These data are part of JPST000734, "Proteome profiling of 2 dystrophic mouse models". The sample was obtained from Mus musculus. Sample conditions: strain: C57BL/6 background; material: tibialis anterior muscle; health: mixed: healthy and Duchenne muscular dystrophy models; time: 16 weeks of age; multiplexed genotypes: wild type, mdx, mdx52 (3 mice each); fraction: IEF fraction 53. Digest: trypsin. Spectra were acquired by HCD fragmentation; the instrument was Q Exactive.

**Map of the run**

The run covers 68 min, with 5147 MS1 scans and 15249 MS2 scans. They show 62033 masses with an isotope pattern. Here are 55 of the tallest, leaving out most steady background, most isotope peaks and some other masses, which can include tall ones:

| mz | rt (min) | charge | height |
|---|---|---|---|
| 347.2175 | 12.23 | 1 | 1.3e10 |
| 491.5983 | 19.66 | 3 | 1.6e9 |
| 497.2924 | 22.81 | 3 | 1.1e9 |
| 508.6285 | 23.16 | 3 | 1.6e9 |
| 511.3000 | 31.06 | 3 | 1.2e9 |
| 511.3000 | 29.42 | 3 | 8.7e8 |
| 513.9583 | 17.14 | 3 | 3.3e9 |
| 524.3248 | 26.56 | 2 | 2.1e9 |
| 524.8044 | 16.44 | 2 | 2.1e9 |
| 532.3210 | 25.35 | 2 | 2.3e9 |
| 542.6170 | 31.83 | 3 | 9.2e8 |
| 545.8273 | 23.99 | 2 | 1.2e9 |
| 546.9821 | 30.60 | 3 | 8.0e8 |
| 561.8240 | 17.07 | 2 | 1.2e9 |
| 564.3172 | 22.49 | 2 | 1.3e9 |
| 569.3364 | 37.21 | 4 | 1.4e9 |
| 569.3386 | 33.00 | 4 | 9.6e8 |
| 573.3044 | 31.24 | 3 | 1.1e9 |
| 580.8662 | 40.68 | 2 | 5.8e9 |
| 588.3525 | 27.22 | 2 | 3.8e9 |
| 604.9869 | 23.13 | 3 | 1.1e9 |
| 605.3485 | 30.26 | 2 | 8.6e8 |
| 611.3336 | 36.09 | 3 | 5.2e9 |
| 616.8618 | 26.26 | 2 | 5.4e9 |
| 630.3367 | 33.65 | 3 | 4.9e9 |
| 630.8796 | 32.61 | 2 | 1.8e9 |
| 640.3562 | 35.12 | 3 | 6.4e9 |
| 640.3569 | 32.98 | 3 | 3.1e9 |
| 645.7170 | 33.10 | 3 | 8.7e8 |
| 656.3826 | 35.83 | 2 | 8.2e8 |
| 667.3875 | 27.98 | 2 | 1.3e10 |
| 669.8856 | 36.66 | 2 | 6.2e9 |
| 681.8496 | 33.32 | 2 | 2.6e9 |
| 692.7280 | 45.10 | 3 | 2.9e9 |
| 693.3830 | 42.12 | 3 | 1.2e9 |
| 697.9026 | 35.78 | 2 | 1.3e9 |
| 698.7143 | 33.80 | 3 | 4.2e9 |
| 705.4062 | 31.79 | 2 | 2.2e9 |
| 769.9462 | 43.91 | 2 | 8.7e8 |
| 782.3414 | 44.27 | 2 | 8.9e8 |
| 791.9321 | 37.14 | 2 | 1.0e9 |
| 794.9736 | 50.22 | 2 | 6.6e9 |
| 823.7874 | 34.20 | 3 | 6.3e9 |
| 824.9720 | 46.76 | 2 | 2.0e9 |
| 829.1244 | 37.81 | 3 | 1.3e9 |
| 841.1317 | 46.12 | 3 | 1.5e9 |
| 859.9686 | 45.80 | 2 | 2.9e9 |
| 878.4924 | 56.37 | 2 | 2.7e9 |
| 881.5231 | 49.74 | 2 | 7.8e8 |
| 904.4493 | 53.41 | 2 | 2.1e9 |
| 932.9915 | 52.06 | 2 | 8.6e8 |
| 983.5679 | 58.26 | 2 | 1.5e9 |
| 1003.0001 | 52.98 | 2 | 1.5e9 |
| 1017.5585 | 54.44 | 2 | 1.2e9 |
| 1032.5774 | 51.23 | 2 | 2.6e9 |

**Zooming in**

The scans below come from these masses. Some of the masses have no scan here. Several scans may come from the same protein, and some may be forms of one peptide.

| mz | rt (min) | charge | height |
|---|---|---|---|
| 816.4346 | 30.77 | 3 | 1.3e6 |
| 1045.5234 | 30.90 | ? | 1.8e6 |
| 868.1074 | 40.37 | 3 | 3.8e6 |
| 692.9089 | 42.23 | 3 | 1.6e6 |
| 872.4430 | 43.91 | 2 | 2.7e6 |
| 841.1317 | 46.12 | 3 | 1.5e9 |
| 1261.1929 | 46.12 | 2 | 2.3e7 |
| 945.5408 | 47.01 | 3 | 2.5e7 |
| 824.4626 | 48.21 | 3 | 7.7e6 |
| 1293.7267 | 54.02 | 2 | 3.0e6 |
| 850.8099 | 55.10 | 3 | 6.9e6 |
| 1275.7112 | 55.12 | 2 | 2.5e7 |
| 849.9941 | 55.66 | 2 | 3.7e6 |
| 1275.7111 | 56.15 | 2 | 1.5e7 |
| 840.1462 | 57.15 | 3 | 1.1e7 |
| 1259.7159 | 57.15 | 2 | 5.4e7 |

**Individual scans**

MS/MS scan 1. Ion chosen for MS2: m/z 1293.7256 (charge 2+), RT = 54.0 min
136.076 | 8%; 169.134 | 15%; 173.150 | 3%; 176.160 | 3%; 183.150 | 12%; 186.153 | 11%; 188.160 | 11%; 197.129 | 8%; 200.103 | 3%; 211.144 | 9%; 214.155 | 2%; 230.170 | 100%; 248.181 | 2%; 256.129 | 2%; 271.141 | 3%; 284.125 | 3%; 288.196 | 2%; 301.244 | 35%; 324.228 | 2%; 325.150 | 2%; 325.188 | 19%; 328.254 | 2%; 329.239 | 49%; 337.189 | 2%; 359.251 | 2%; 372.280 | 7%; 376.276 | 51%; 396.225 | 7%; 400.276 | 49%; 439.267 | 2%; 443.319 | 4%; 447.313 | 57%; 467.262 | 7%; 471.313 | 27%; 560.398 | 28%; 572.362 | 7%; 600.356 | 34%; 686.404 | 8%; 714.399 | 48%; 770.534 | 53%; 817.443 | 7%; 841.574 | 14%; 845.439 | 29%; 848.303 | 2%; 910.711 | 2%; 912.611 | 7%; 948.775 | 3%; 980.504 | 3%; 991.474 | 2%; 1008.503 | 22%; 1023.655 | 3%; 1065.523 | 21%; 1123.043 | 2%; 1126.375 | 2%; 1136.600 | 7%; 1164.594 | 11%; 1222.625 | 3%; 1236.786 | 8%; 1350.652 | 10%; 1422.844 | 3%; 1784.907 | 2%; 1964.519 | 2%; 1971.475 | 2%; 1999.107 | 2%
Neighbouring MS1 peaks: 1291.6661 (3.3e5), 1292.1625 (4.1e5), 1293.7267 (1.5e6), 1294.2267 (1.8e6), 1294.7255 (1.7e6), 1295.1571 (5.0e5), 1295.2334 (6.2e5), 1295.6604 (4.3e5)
Rank 1: [+229.1629]-VAAENMYGVGEPVQAAPIIAK[+229.1629] [0.99]
Matched peaks: 376.276 = y1, 447.313 = y2, 560.398 = y3, 770.534 = y5, 841.574 = y6, 912.611 = y7, 1236.786 = y10, 1422.844 = y12, 329.239 = b1, 400.276 = b2, 471.313 = b3, 600.356 = b4, 714.399 = b5, 845.439 = b6, 1008.503 = b7, 1065.523 = b8, 1164.594 = b9, 1350.652 = b11, 359.251 = y1-NH3, 991.474 = b7-NH3, 301.244 = a1, 372.280 = a2, 443.319 = a3, 572.362 = a4, 686.404 = a5, 817.443 = a6, 980.504 = a7, 1136.600 = a9, 169.134 = int. PV-CO, 183.150 = int. PI-CO, 197.129 = int. PV, 200.103 = int. QA, 211.144 = int. PI, 271.141 = int. QAA, 284.125 = int. GEP, 324.228 = int. PII, 325.188 = int. PVQ, 396.225 = int. PVQA, 467.262 = int. PVQAA, 136.076 = Y immonium, 230.170 = intact tag

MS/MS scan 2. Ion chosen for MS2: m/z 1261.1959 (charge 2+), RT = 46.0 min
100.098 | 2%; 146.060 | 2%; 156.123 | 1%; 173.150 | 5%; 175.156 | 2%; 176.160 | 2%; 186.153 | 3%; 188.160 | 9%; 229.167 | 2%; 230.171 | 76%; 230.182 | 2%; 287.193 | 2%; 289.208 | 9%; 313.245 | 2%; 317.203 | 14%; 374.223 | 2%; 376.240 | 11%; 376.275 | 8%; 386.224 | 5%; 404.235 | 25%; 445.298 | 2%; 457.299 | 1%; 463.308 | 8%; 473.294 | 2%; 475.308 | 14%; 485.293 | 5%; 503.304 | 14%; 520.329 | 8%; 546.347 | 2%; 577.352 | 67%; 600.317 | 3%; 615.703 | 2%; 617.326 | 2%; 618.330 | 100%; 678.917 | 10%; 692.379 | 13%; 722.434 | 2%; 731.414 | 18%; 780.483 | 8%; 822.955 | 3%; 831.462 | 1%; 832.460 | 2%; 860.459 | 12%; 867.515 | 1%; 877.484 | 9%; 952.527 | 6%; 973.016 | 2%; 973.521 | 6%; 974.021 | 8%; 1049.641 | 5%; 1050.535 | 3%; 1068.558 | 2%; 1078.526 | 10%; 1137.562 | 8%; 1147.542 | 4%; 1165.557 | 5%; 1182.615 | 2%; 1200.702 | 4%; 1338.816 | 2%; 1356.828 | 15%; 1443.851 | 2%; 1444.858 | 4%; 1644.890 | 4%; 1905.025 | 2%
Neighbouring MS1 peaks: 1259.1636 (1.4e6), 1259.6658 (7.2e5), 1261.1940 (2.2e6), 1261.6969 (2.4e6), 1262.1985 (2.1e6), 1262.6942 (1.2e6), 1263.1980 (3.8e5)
Rank 1: [+229.1629]-SSVDLEW[+31.9898]SPPLK[+229.1629]DGGSK[+229.1629] [0.90]
Matched peaks: 376.275 = y1, 463.308 = y2, 520.329 = y3, 577.352 = y4, 692.379 = y5, 1049.641 = y6, 1356.828 = y9, 678.917 = y9++, 1443.851 = y10, 722.434 = y10++, 831.462 = y11++, 952.527 = y13++, 317.203 = b1, 404.235 = b2, 503.304 = b3, 618.330 = b4, 731.414 = b5, 860.459 = b6, 1078.526 = b7, 1165.557 = b8, 973.016 = b13++, 445.298 = y2-H2O, 1338.816 = y9-H2O, 1644.890 = y11-NH3, 822.955 = y11-NH3++, 386.224 = b2-H2O, 485.293 = b3-H2O, 600.317 = b4-H2O, 1147.542 = b8-H2O, 289.208 = a1, 376.240 = a2, 475.308 = a3, 832.460 = a6, 1050.535 = a7, 1137.562 = a8, 473.294 = int. K[+229.1629]D, 780.483 = int. PPLK[+229.1629]D, 230.171 = intact tag

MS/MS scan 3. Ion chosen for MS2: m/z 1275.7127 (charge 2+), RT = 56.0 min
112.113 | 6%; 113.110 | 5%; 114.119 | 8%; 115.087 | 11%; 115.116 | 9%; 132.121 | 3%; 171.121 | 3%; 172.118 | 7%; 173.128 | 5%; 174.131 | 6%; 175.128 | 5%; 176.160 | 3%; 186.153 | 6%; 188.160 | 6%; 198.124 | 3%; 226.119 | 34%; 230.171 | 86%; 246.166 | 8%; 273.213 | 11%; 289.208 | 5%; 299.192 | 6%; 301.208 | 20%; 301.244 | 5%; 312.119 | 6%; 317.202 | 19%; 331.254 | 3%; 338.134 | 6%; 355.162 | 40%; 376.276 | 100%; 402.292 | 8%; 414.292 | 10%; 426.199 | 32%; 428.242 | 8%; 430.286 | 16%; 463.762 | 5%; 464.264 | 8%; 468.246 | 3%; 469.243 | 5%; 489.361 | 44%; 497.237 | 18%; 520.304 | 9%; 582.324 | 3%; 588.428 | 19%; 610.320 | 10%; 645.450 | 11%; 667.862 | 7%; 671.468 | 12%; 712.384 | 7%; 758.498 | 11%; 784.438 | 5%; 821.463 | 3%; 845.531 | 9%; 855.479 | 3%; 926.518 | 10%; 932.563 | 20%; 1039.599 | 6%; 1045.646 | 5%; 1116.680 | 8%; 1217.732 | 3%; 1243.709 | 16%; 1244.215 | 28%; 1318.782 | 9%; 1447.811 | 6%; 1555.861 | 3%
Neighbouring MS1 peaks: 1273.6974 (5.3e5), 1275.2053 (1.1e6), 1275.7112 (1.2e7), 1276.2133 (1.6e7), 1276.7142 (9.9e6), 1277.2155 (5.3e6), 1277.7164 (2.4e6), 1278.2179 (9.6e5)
Rank 1: [+229.1629]-ALP[+15.9949]QEAAIETTAISSSM[+15.9949]VIK[+229.1629] [0.35]
Matched peaks: 376.276 = y1, 489.361 = y2, 588.428 = y3, 301.208 = b1, 414.292 = b2, 784.438 = b5, 855.479 = b6, 926.518 = b7, 1039.599 = b8, 671.468 = y4-CH4SO, 758.498 = y5-CH4SO, 845.531 = y6-CH4SO, 932.563 = y7-CH4SO, 1045.646 = y8-CH4SO, 1116.680 = y9-CH4SO, 1217.732 = y10-CH4SO, 1318.782 = y11-CH4SO, 273.213 = a1, 1243.709 = prec-CH4SO++, 230.171 = intact tag, 1244.215 = prec-CH4SO++ 13C

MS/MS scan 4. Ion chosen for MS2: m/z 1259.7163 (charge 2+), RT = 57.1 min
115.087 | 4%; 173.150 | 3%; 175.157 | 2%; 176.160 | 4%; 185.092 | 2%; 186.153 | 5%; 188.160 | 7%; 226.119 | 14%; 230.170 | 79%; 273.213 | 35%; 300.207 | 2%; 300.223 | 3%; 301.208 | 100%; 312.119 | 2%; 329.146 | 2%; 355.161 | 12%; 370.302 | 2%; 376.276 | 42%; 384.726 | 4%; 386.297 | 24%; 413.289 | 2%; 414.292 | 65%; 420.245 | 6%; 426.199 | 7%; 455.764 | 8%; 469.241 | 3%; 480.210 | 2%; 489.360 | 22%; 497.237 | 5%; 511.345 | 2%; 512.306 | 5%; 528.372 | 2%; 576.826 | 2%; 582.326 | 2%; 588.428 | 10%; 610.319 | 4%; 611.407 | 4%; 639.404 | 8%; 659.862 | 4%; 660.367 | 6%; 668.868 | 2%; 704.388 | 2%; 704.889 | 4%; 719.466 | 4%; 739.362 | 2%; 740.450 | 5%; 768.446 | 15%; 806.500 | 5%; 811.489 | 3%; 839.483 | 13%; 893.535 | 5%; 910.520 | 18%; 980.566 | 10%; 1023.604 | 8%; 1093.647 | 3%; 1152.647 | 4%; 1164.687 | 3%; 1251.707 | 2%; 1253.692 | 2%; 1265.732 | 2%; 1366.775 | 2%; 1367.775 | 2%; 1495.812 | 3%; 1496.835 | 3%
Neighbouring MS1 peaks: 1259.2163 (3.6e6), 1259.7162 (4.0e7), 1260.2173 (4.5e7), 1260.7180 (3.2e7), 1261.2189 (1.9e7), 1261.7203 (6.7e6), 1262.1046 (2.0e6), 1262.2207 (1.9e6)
Rank 1: [+229.1629]-ALPQEAAIETTAISSSMVIK[+229.1629] [0.99]
Matched peaks: 376.276 = y1, 489.360 = y2, 588.428 = y3, 719.466 = y4, 806.500 = y5, 893.535 = y6, 980.566 = y7, 1093.647 = y8, 1164.687 = y9, 1265.732 = y10, 1366.775 = y11, 1495.812 = y12, 301.208 = b1, 414.292 = b2, 511.345 = b3, 639.404 = b4, 768.446 = b5, 839.483 = b6, 910.520 = b7, 1023.604 = b8, 1152.647 = b9, 1253.692 = b10, 273.213 = a1, 386.297 = a2, 611.407 = a4, 740.450 = a5, 811.489 = a6, 226.119 = int. PQ, 329.146 = int. QEA, 355.161 = int. PQE, 426.199 = int. PQEA, 497.237 = int. PQEAA, 610.319 = int. PQEAAI, 230.170 = intact tag, 1367.775 = y11 13C

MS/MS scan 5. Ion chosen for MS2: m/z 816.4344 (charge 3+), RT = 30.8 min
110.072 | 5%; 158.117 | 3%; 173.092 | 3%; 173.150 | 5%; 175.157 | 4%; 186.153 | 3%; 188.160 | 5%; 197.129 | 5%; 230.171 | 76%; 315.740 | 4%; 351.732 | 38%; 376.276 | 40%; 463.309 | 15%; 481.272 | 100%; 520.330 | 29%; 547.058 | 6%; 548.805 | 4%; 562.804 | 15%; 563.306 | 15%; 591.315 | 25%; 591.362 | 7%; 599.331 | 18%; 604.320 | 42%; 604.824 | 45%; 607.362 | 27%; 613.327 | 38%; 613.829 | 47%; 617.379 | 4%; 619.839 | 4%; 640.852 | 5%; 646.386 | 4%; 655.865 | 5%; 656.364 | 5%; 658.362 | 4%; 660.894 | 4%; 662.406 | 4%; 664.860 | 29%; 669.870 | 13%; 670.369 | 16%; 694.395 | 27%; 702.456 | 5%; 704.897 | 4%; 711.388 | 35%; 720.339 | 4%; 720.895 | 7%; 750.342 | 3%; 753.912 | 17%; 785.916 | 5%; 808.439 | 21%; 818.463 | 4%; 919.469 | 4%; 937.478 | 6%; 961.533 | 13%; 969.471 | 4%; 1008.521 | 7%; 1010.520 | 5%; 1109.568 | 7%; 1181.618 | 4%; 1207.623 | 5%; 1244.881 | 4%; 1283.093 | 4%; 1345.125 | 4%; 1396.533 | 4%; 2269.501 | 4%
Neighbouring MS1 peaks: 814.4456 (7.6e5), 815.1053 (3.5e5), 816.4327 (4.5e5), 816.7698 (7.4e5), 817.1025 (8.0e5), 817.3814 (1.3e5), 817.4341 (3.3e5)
Rank 1: [+229.1629]-K[+229.1629]DSGDYTITAENSSGSK[+229.1629] [0.99]
Matched peaks: 376.276 = y1, 463.309 = y2, 520.330 = y3, 607.362 = y4, 694.395 = y5, 808.439 = y6, 937.478 = y7, 1008.521 = y8, 1109.568 = y9, 702.456 = b2, 351.732 = b2++, 961.533 = b5, 481.272 = b5++, 562.804 = b6++, 613.327 = b7++, 669.870 = b8++, 919.469 = y7-H2O, 604.320 = b7-H2O++, 711.388 = b9-H2O++, 173.092 = int. TA, 230.171 = intact tag, 563.306 = b6++ 13C, 604.824 = b7-H2O++ 13C, 613.829 = b7++ 13C, 670.369 = b8++ 13C

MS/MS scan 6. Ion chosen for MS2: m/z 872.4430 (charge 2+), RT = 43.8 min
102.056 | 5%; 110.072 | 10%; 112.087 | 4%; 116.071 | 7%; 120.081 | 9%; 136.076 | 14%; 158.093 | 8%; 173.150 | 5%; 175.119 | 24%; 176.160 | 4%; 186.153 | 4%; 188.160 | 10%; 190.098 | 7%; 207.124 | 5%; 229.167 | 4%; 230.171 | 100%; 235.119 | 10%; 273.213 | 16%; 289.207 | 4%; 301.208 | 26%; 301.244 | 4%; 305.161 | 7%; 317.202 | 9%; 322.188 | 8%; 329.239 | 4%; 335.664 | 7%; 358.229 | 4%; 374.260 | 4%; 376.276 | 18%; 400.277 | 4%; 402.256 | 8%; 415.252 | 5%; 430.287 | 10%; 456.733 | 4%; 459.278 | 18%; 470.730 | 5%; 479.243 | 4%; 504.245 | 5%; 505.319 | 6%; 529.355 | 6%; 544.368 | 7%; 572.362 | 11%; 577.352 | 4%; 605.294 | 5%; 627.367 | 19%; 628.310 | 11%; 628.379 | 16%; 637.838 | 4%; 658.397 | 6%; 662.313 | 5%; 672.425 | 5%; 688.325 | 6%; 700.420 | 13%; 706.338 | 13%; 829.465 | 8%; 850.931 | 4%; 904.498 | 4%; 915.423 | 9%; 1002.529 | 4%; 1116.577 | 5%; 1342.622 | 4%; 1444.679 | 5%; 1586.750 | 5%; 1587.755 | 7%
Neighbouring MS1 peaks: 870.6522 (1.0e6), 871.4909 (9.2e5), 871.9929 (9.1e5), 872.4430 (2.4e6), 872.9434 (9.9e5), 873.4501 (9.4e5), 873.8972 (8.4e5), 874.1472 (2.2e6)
Rank 1: [+229.1629]-ATGLQEGTEYE[+14.0157]FR [0.90]
Matched peaks: 175.119 = y1, 322.188 = y2, 628.310 = y4, 915.423 = y7, 1342.622 = y11, 301.208 = b1, 402.256 = b2, 459.278 = b3, 572.362 = b4, 700.420 = b5, 829.465 = b6, 1116.577 = b9, 158.093 = y1-NH3, 305.161 = y2-NH3, 273.213 = a1, 374.260 = a2, 544.368 = a4, 672.425 = a5, 102.056 = E immonium, 112.087 = R-NH3 immonium, 120.081 = F immonium, 136.076 = Y immonium, 230.171 = intact tag

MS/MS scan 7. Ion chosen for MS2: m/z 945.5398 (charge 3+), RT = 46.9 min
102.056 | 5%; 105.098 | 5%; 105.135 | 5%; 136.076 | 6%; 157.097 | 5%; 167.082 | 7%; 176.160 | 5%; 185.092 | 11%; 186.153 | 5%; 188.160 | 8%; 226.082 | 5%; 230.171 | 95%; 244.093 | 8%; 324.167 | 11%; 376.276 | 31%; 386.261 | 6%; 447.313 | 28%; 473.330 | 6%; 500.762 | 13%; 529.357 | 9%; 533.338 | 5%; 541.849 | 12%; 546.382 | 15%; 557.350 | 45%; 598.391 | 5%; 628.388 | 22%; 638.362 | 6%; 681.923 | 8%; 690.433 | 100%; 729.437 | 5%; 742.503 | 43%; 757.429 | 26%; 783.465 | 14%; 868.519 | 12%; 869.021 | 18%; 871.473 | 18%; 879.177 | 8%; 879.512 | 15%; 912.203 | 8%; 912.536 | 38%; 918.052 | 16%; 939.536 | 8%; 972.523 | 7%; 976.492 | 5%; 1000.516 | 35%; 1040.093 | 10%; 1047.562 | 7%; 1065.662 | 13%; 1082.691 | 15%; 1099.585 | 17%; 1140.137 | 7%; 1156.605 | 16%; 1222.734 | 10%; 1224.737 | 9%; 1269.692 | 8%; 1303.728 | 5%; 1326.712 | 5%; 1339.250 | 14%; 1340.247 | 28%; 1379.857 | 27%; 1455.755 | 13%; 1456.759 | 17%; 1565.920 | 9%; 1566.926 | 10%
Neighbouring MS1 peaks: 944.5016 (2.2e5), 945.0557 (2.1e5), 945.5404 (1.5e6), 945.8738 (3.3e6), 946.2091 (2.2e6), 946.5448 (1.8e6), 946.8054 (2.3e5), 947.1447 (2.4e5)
Rank 1: [+229.1629]-VK[+100.0160]AENEVGIGEPSLPSRPVVAK[+229.1629] [0.90]
Matched peaks: 376.276 = y1, 447.313 = y2, 546.382 = y3, 742.503 = y5, 1082.691 = y8, 541.849 = y8++, 598.391 = y9++, 1379.857 = y11, 690.433 = y11++, 1565.920 = y13, 783.465 = y13++, 868.519 = y15++, 918.052 = y16++, 557.350 = b2, 628.388 = b3, 757.429 = b4, 871.473 = b5, 1000.516 = b6, 500.762 = b6++, 1099.585 = b7, 1156.605 = b8, 1269.692 = b9, 1326.712 = b10, 1455.755 = b11, 1065.662 = y8-NH3, 533.338 = y8-NH3++, 681.923 = y11-NH3++, 529.357 = a2, 729.437 = a4, 972.523 = a6, 939.536 = prec-H2O+++, 157.097 = int. VG, 167.082 = int. PS-H2O, 185.092 = int. PS, 226.082 = int. EN-H2O, 244.093 = int. EN, 638.362 = int. PSLPSR, 102.056 = E immonium, 230.171 = intact tag, 869.021 = y15++ 13C, 1456.759 = b11 13C, 1566.926 = y13 13C

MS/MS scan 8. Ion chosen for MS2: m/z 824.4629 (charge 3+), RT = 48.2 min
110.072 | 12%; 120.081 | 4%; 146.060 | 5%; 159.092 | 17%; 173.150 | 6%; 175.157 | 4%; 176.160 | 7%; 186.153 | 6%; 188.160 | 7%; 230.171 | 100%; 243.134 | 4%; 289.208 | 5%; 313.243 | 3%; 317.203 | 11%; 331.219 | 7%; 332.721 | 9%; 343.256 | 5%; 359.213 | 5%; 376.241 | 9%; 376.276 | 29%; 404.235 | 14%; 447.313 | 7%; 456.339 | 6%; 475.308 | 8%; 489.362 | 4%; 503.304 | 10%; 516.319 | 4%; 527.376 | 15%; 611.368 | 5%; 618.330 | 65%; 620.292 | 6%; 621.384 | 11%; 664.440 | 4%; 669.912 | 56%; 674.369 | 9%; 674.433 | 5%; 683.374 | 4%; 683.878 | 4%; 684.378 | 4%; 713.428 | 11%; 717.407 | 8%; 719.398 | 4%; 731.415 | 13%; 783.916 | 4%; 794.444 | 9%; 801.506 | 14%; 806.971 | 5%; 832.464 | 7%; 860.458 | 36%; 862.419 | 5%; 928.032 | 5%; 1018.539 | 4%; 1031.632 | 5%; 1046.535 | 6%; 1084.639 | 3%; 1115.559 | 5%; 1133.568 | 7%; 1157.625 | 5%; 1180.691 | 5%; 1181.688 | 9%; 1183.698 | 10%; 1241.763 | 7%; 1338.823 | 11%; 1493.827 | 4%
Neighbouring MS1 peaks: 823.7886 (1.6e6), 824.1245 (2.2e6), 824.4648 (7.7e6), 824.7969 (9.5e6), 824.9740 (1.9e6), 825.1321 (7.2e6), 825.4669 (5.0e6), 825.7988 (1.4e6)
Relative to scan 2, this peptide measures about 50.01 Da lighter. Recurring here: that scan's b1, b2, b3, b4, b5, b6 and y1.
Rank 1: [+229.1629]-SSVDLEWSPPLK[+229.1629]D[-18.0106]GGSK[+229.1629] [0.70]; alternatively [+229.1629]-SSVDLEWSPPLK[+229.1629]DGGS[-18.0106]K[+229.1629] [0.15]
Matched peaks (top candidate): 376.276 = y1, 674.369 = y5, 1031.632 = y6, 516.319 = y6++, 1241.763 = y8, 621.384 = y8++, 1338.823 = y9, 669.912 = y9++, 713.428 = y10++, 317.203 = b1, 404.235 = b2, 503.304 = b3, 618.330 = b4, 731.415 = b5, 860.458 = b6, 1046.535 = b7, 1133.568 = b8, 1115.559 = b8-H2O, 289.208 = a1, 376.241 = a2, 475.308 = a3, 832.464 = a6, 1018.539 = a7, 243.134 = int. LE, 159.092 = W immonium, 230.171 = intact tag

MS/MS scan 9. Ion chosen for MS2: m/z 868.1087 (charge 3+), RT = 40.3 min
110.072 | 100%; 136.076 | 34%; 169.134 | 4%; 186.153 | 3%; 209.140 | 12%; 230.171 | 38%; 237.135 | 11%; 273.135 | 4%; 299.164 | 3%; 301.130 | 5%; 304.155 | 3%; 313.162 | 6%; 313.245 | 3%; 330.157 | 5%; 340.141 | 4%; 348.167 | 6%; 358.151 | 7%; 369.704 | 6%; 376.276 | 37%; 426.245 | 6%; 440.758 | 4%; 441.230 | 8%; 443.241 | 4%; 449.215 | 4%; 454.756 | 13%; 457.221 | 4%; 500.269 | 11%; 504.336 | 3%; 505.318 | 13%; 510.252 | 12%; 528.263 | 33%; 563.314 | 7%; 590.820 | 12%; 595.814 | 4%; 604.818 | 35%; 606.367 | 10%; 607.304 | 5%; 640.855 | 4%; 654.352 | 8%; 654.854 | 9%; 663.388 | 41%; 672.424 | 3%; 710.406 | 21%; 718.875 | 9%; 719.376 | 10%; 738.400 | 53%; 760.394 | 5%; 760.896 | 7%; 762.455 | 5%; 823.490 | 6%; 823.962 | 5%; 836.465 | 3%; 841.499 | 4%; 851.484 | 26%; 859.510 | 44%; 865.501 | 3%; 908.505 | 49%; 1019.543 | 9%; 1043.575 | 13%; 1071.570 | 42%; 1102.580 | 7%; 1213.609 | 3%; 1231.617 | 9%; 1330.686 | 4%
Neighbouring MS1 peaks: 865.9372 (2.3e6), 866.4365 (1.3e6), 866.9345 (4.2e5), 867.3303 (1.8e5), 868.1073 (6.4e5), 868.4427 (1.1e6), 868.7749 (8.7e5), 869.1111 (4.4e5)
Rank 1: [+229.1629]-N[-17.0265]GGSPIIGYHVEM[+15.9949]C[+57.0215]PVGTEK[+229.1629] [0.70]
Matched peaks: 376.276 = y1, 505.318 = y2, 606.367 = y3, 663.388 = y4, 762.455 = y5, 859.510 = y6, 1019.543 = y7, 441.230 = b3, 528.263 = b4, 738.400 = b6, 851.484 = b7, 908.505 = b8, 1071.570 = b9, 604.818 = b10++, 654.352 = b11++, 718.875 = b12++, 841.499 = y6-H2O, 1102.580 = y8-CH4SO, 1231.617 = y9-CH4SO, 1330.686 = y10-CH4SO, 510.252 = b4-H2O, 607.304 = b5-H2O, 595.814 = b10-H2O++, 500.269 = a4, 710.406 = a6, 823.490 = a7, 1043.575 = a9, 209.140 = int. HV-CO, 237.135 = int. HV, 273.135 = int. YH-CO, 301.130 = int. YH, 358.151 = int. GYH, 457.221 = int. GYHV, 110.072 = H immonium, 136.076 = Y immonium, 230.171 = intact tag, 654.854 = b11++ 13C, 719.376 = b12++ 13C

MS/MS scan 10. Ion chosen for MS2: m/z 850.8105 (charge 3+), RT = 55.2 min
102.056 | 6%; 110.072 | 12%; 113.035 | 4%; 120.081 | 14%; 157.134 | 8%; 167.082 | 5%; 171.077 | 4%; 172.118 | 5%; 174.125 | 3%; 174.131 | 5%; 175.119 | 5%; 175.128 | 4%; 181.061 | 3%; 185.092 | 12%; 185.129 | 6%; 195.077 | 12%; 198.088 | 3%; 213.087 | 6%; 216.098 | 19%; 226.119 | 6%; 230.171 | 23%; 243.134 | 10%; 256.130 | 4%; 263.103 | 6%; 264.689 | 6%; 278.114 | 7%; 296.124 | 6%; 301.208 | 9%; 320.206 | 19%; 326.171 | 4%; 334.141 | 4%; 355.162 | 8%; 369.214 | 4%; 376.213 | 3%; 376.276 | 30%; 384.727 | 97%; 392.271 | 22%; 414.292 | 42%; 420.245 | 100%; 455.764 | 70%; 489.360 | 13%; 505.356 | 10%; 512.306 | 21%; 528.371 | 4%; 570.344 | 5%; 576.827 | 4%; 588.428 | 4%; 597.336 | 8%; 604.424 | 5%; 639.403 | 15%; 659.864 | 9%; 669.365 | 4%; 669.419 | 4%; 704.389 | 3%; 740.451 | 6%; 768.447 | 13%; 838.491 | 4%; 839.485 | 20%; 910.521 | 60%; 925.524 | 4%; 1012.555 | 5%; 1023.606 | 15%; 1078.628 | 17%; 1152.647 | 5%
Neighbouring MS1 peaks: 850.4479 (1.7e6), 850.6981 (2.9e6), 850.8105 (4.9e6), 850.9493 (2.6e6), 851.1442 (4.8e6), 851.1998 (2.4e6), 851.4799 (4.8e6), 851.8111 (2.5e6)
Against scan 4, the neutral mass is about 31.99 Da heavier. Recurring here: that scan's b5, b6, b7, b8, b9, y1, y2 and y3. Shifted by that mass: scan 4's y5 to 838.491, y6 to 925.524, y7 to 1012.555.
Rank 1: [+229.1629]-ALPQEAAIETTAISSSM[+31.9898]VIK[+229.1629] [0.90]
Matched peaks: 376.276 = y1, 489.360 = y2, 588.428 = y3, 838.491 = y5, 925.524 = y6, 1012.555 = y7, 301.208 = b1, 414.292 = b2, 639.403 = b4, 768.447 = b5, 839.485 = b6, 910.521 = b7, 1023.606 = b8, 1152.647 = b9, 740.451 = a5, 355.162 = int. PQE, 102.056 = E immonium, 230.171 = intact tag

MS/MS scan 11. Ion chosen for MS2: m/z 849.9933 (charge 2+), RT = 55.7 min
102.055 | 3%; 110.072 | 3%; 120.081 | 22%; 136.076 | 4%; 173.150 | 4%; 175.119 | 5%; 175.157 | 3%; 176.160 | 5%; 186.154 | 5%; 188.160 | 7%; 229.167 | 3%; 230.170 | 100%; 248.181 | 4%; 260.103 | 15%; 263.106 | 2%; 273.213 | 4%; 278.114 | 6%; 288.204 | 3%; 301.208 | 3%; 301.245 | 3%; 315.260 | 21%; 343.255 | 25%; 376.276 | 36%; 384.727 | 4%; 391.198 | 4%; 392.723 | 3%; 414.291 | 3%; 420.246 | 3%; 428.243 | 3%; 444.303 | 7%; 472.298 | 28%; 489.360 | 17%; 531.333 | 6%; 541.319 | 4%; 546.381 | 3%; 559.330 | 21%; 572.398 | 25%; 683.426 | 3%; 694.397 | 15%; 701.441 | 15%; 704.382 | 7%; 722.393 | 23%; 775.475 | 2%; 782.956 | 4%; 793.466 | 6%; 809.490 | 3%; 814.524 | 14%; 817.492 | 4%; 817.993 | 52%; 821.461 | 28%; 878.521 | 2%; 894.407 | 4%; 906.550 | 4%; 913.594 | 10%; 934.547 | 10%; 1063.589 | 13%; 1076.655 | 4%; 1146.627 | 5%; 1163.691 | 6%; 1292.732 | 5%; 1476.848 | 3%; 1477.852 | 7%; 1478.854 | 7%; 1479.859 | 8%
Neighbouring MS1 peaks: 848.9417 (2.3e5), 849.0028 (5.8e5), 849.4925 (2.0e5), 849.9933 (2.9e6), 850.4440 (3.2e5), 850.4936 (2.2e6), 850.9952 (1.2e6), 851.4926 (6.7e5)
Rank 1: [+229.1629]-IESYVIEM[+15.9949]LK[+229.1629] [0.99]
Matched peaks: 376.276 = y1, 489.360 = y2, 878.521 = y5, 343.255 = b1, 472.298 = b2, 559.330 = b3, 722.393 = b4, 821.461 = b5, 934.547 = b6, 1063.589 = b7, 572.398 = y3-CH4SO, 701.441 = y4-CH4SO, 814.524 = y5-CH4SO, 913.594 = y6-CH4SO, 1076.655 = y7-CH4SO, 1163.691 = y8-CH4SO, 1292.732 = y9-CH4SO, 541.319 = b3-H2O, 704.382 = b4-H2O, 1146.627 = b8-CH4SO, 315.260 = a1, 444.303 = a2, 531.333 = a3, 694.397 = a4, 793.466 = a5, 906.550 = a6, 817.993 = prec-CH4SO++, 102.055 = E immonium, 136.076 = Y immonium, 230.170 = intact tag

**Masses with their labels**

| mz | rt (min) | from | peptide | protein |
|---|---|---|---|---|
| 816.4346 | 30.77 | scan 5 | [+229.1629]-K[+229.1629]DSGDYTITAENSSGSK[+229.1629] | Ttn |
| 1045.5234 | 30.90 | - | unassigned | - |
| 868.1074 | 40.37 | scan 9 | [+229.1629]-N[-17.0265]GGSPIIGYHVEM[+15.9949]C[+57.0215]PVGTEK[+229.1629] (uncertain) | Ttn, if the peptide is right |
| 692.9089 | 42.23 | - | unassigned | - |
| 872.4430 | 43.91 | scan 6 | [+229.1629]-ATGLQEGTEYE[+14.0157]FR | Ttn |
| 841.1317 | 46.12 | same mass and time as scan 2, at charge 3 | [+229.1629]-SSVDLEW[+31.9898]SPPLK[+229.1629]DGGSK[+229.1629] | Ttn |
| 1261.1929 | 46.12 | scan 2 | [+229.1629]-SSVDLEW[+31.9898]SPPLK[+229.1629]DGGSK[+229.1629] | Ttn |
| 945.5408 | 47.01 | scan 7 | [+229.1629]-VK[+100.0160]AENEVGIGEPSLPSRPVVAK[+229.1629] | Ttn |
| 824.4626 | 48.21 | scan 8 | [+229.1629]-SSVDLEWSPPLK[+229.1629]D[-18.0106]GGSK[+229.1629] (site uncertain) | Ttn |
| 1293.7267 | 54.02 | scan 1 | [+229.1629]-VAAENMYGVGEPVQAAPIIAK[+229.1629] | Ttn |
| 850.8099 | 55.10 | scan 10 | [+229.1629]-ALPQEAAIETTAISSSM[+31.9898]VIK[+229.1629] | Ttn |
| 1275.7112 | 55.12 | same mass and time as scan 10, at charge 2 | [+229.1629]-ALPQEAAIETTAISSSM[+31.9898]VIK[+229.1629] | Ttn |
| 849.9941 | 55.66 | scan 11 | [+229.1629]-IESYVIEM[+15.9949]LK[+229.1629] | Ttn |
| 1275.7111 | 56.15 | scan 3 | [+229.1629]-ALP[+15.9949]QEAAIETTAISSSM[+15.9949]VIK[+229.1629] (only a guess) | Ttn, if the peptide is right |
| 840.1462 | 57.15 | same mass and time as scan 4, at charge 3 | [+229.1629]-ALPQEAAIETTAISSSMVIK[+229.1629] | Ttn |
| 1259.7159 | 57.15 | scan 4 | [+229.1629]-ALPQEAAIETTAISSSMVIK[+229.1629] | Ttn |

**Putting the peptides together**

- Scans 1, 2, 4, 5, 6, 7, 8, 10 and 11: 7 peptides of Titin (Ttn, A2ASS6). These scans cover residues 15646-15666, 15804-15813, 18224-18240, 18353-18372, 20259-20280, 21150-21166 and 21338-21350 of its 35213 residues. Scans 3 and 9 may belong here too.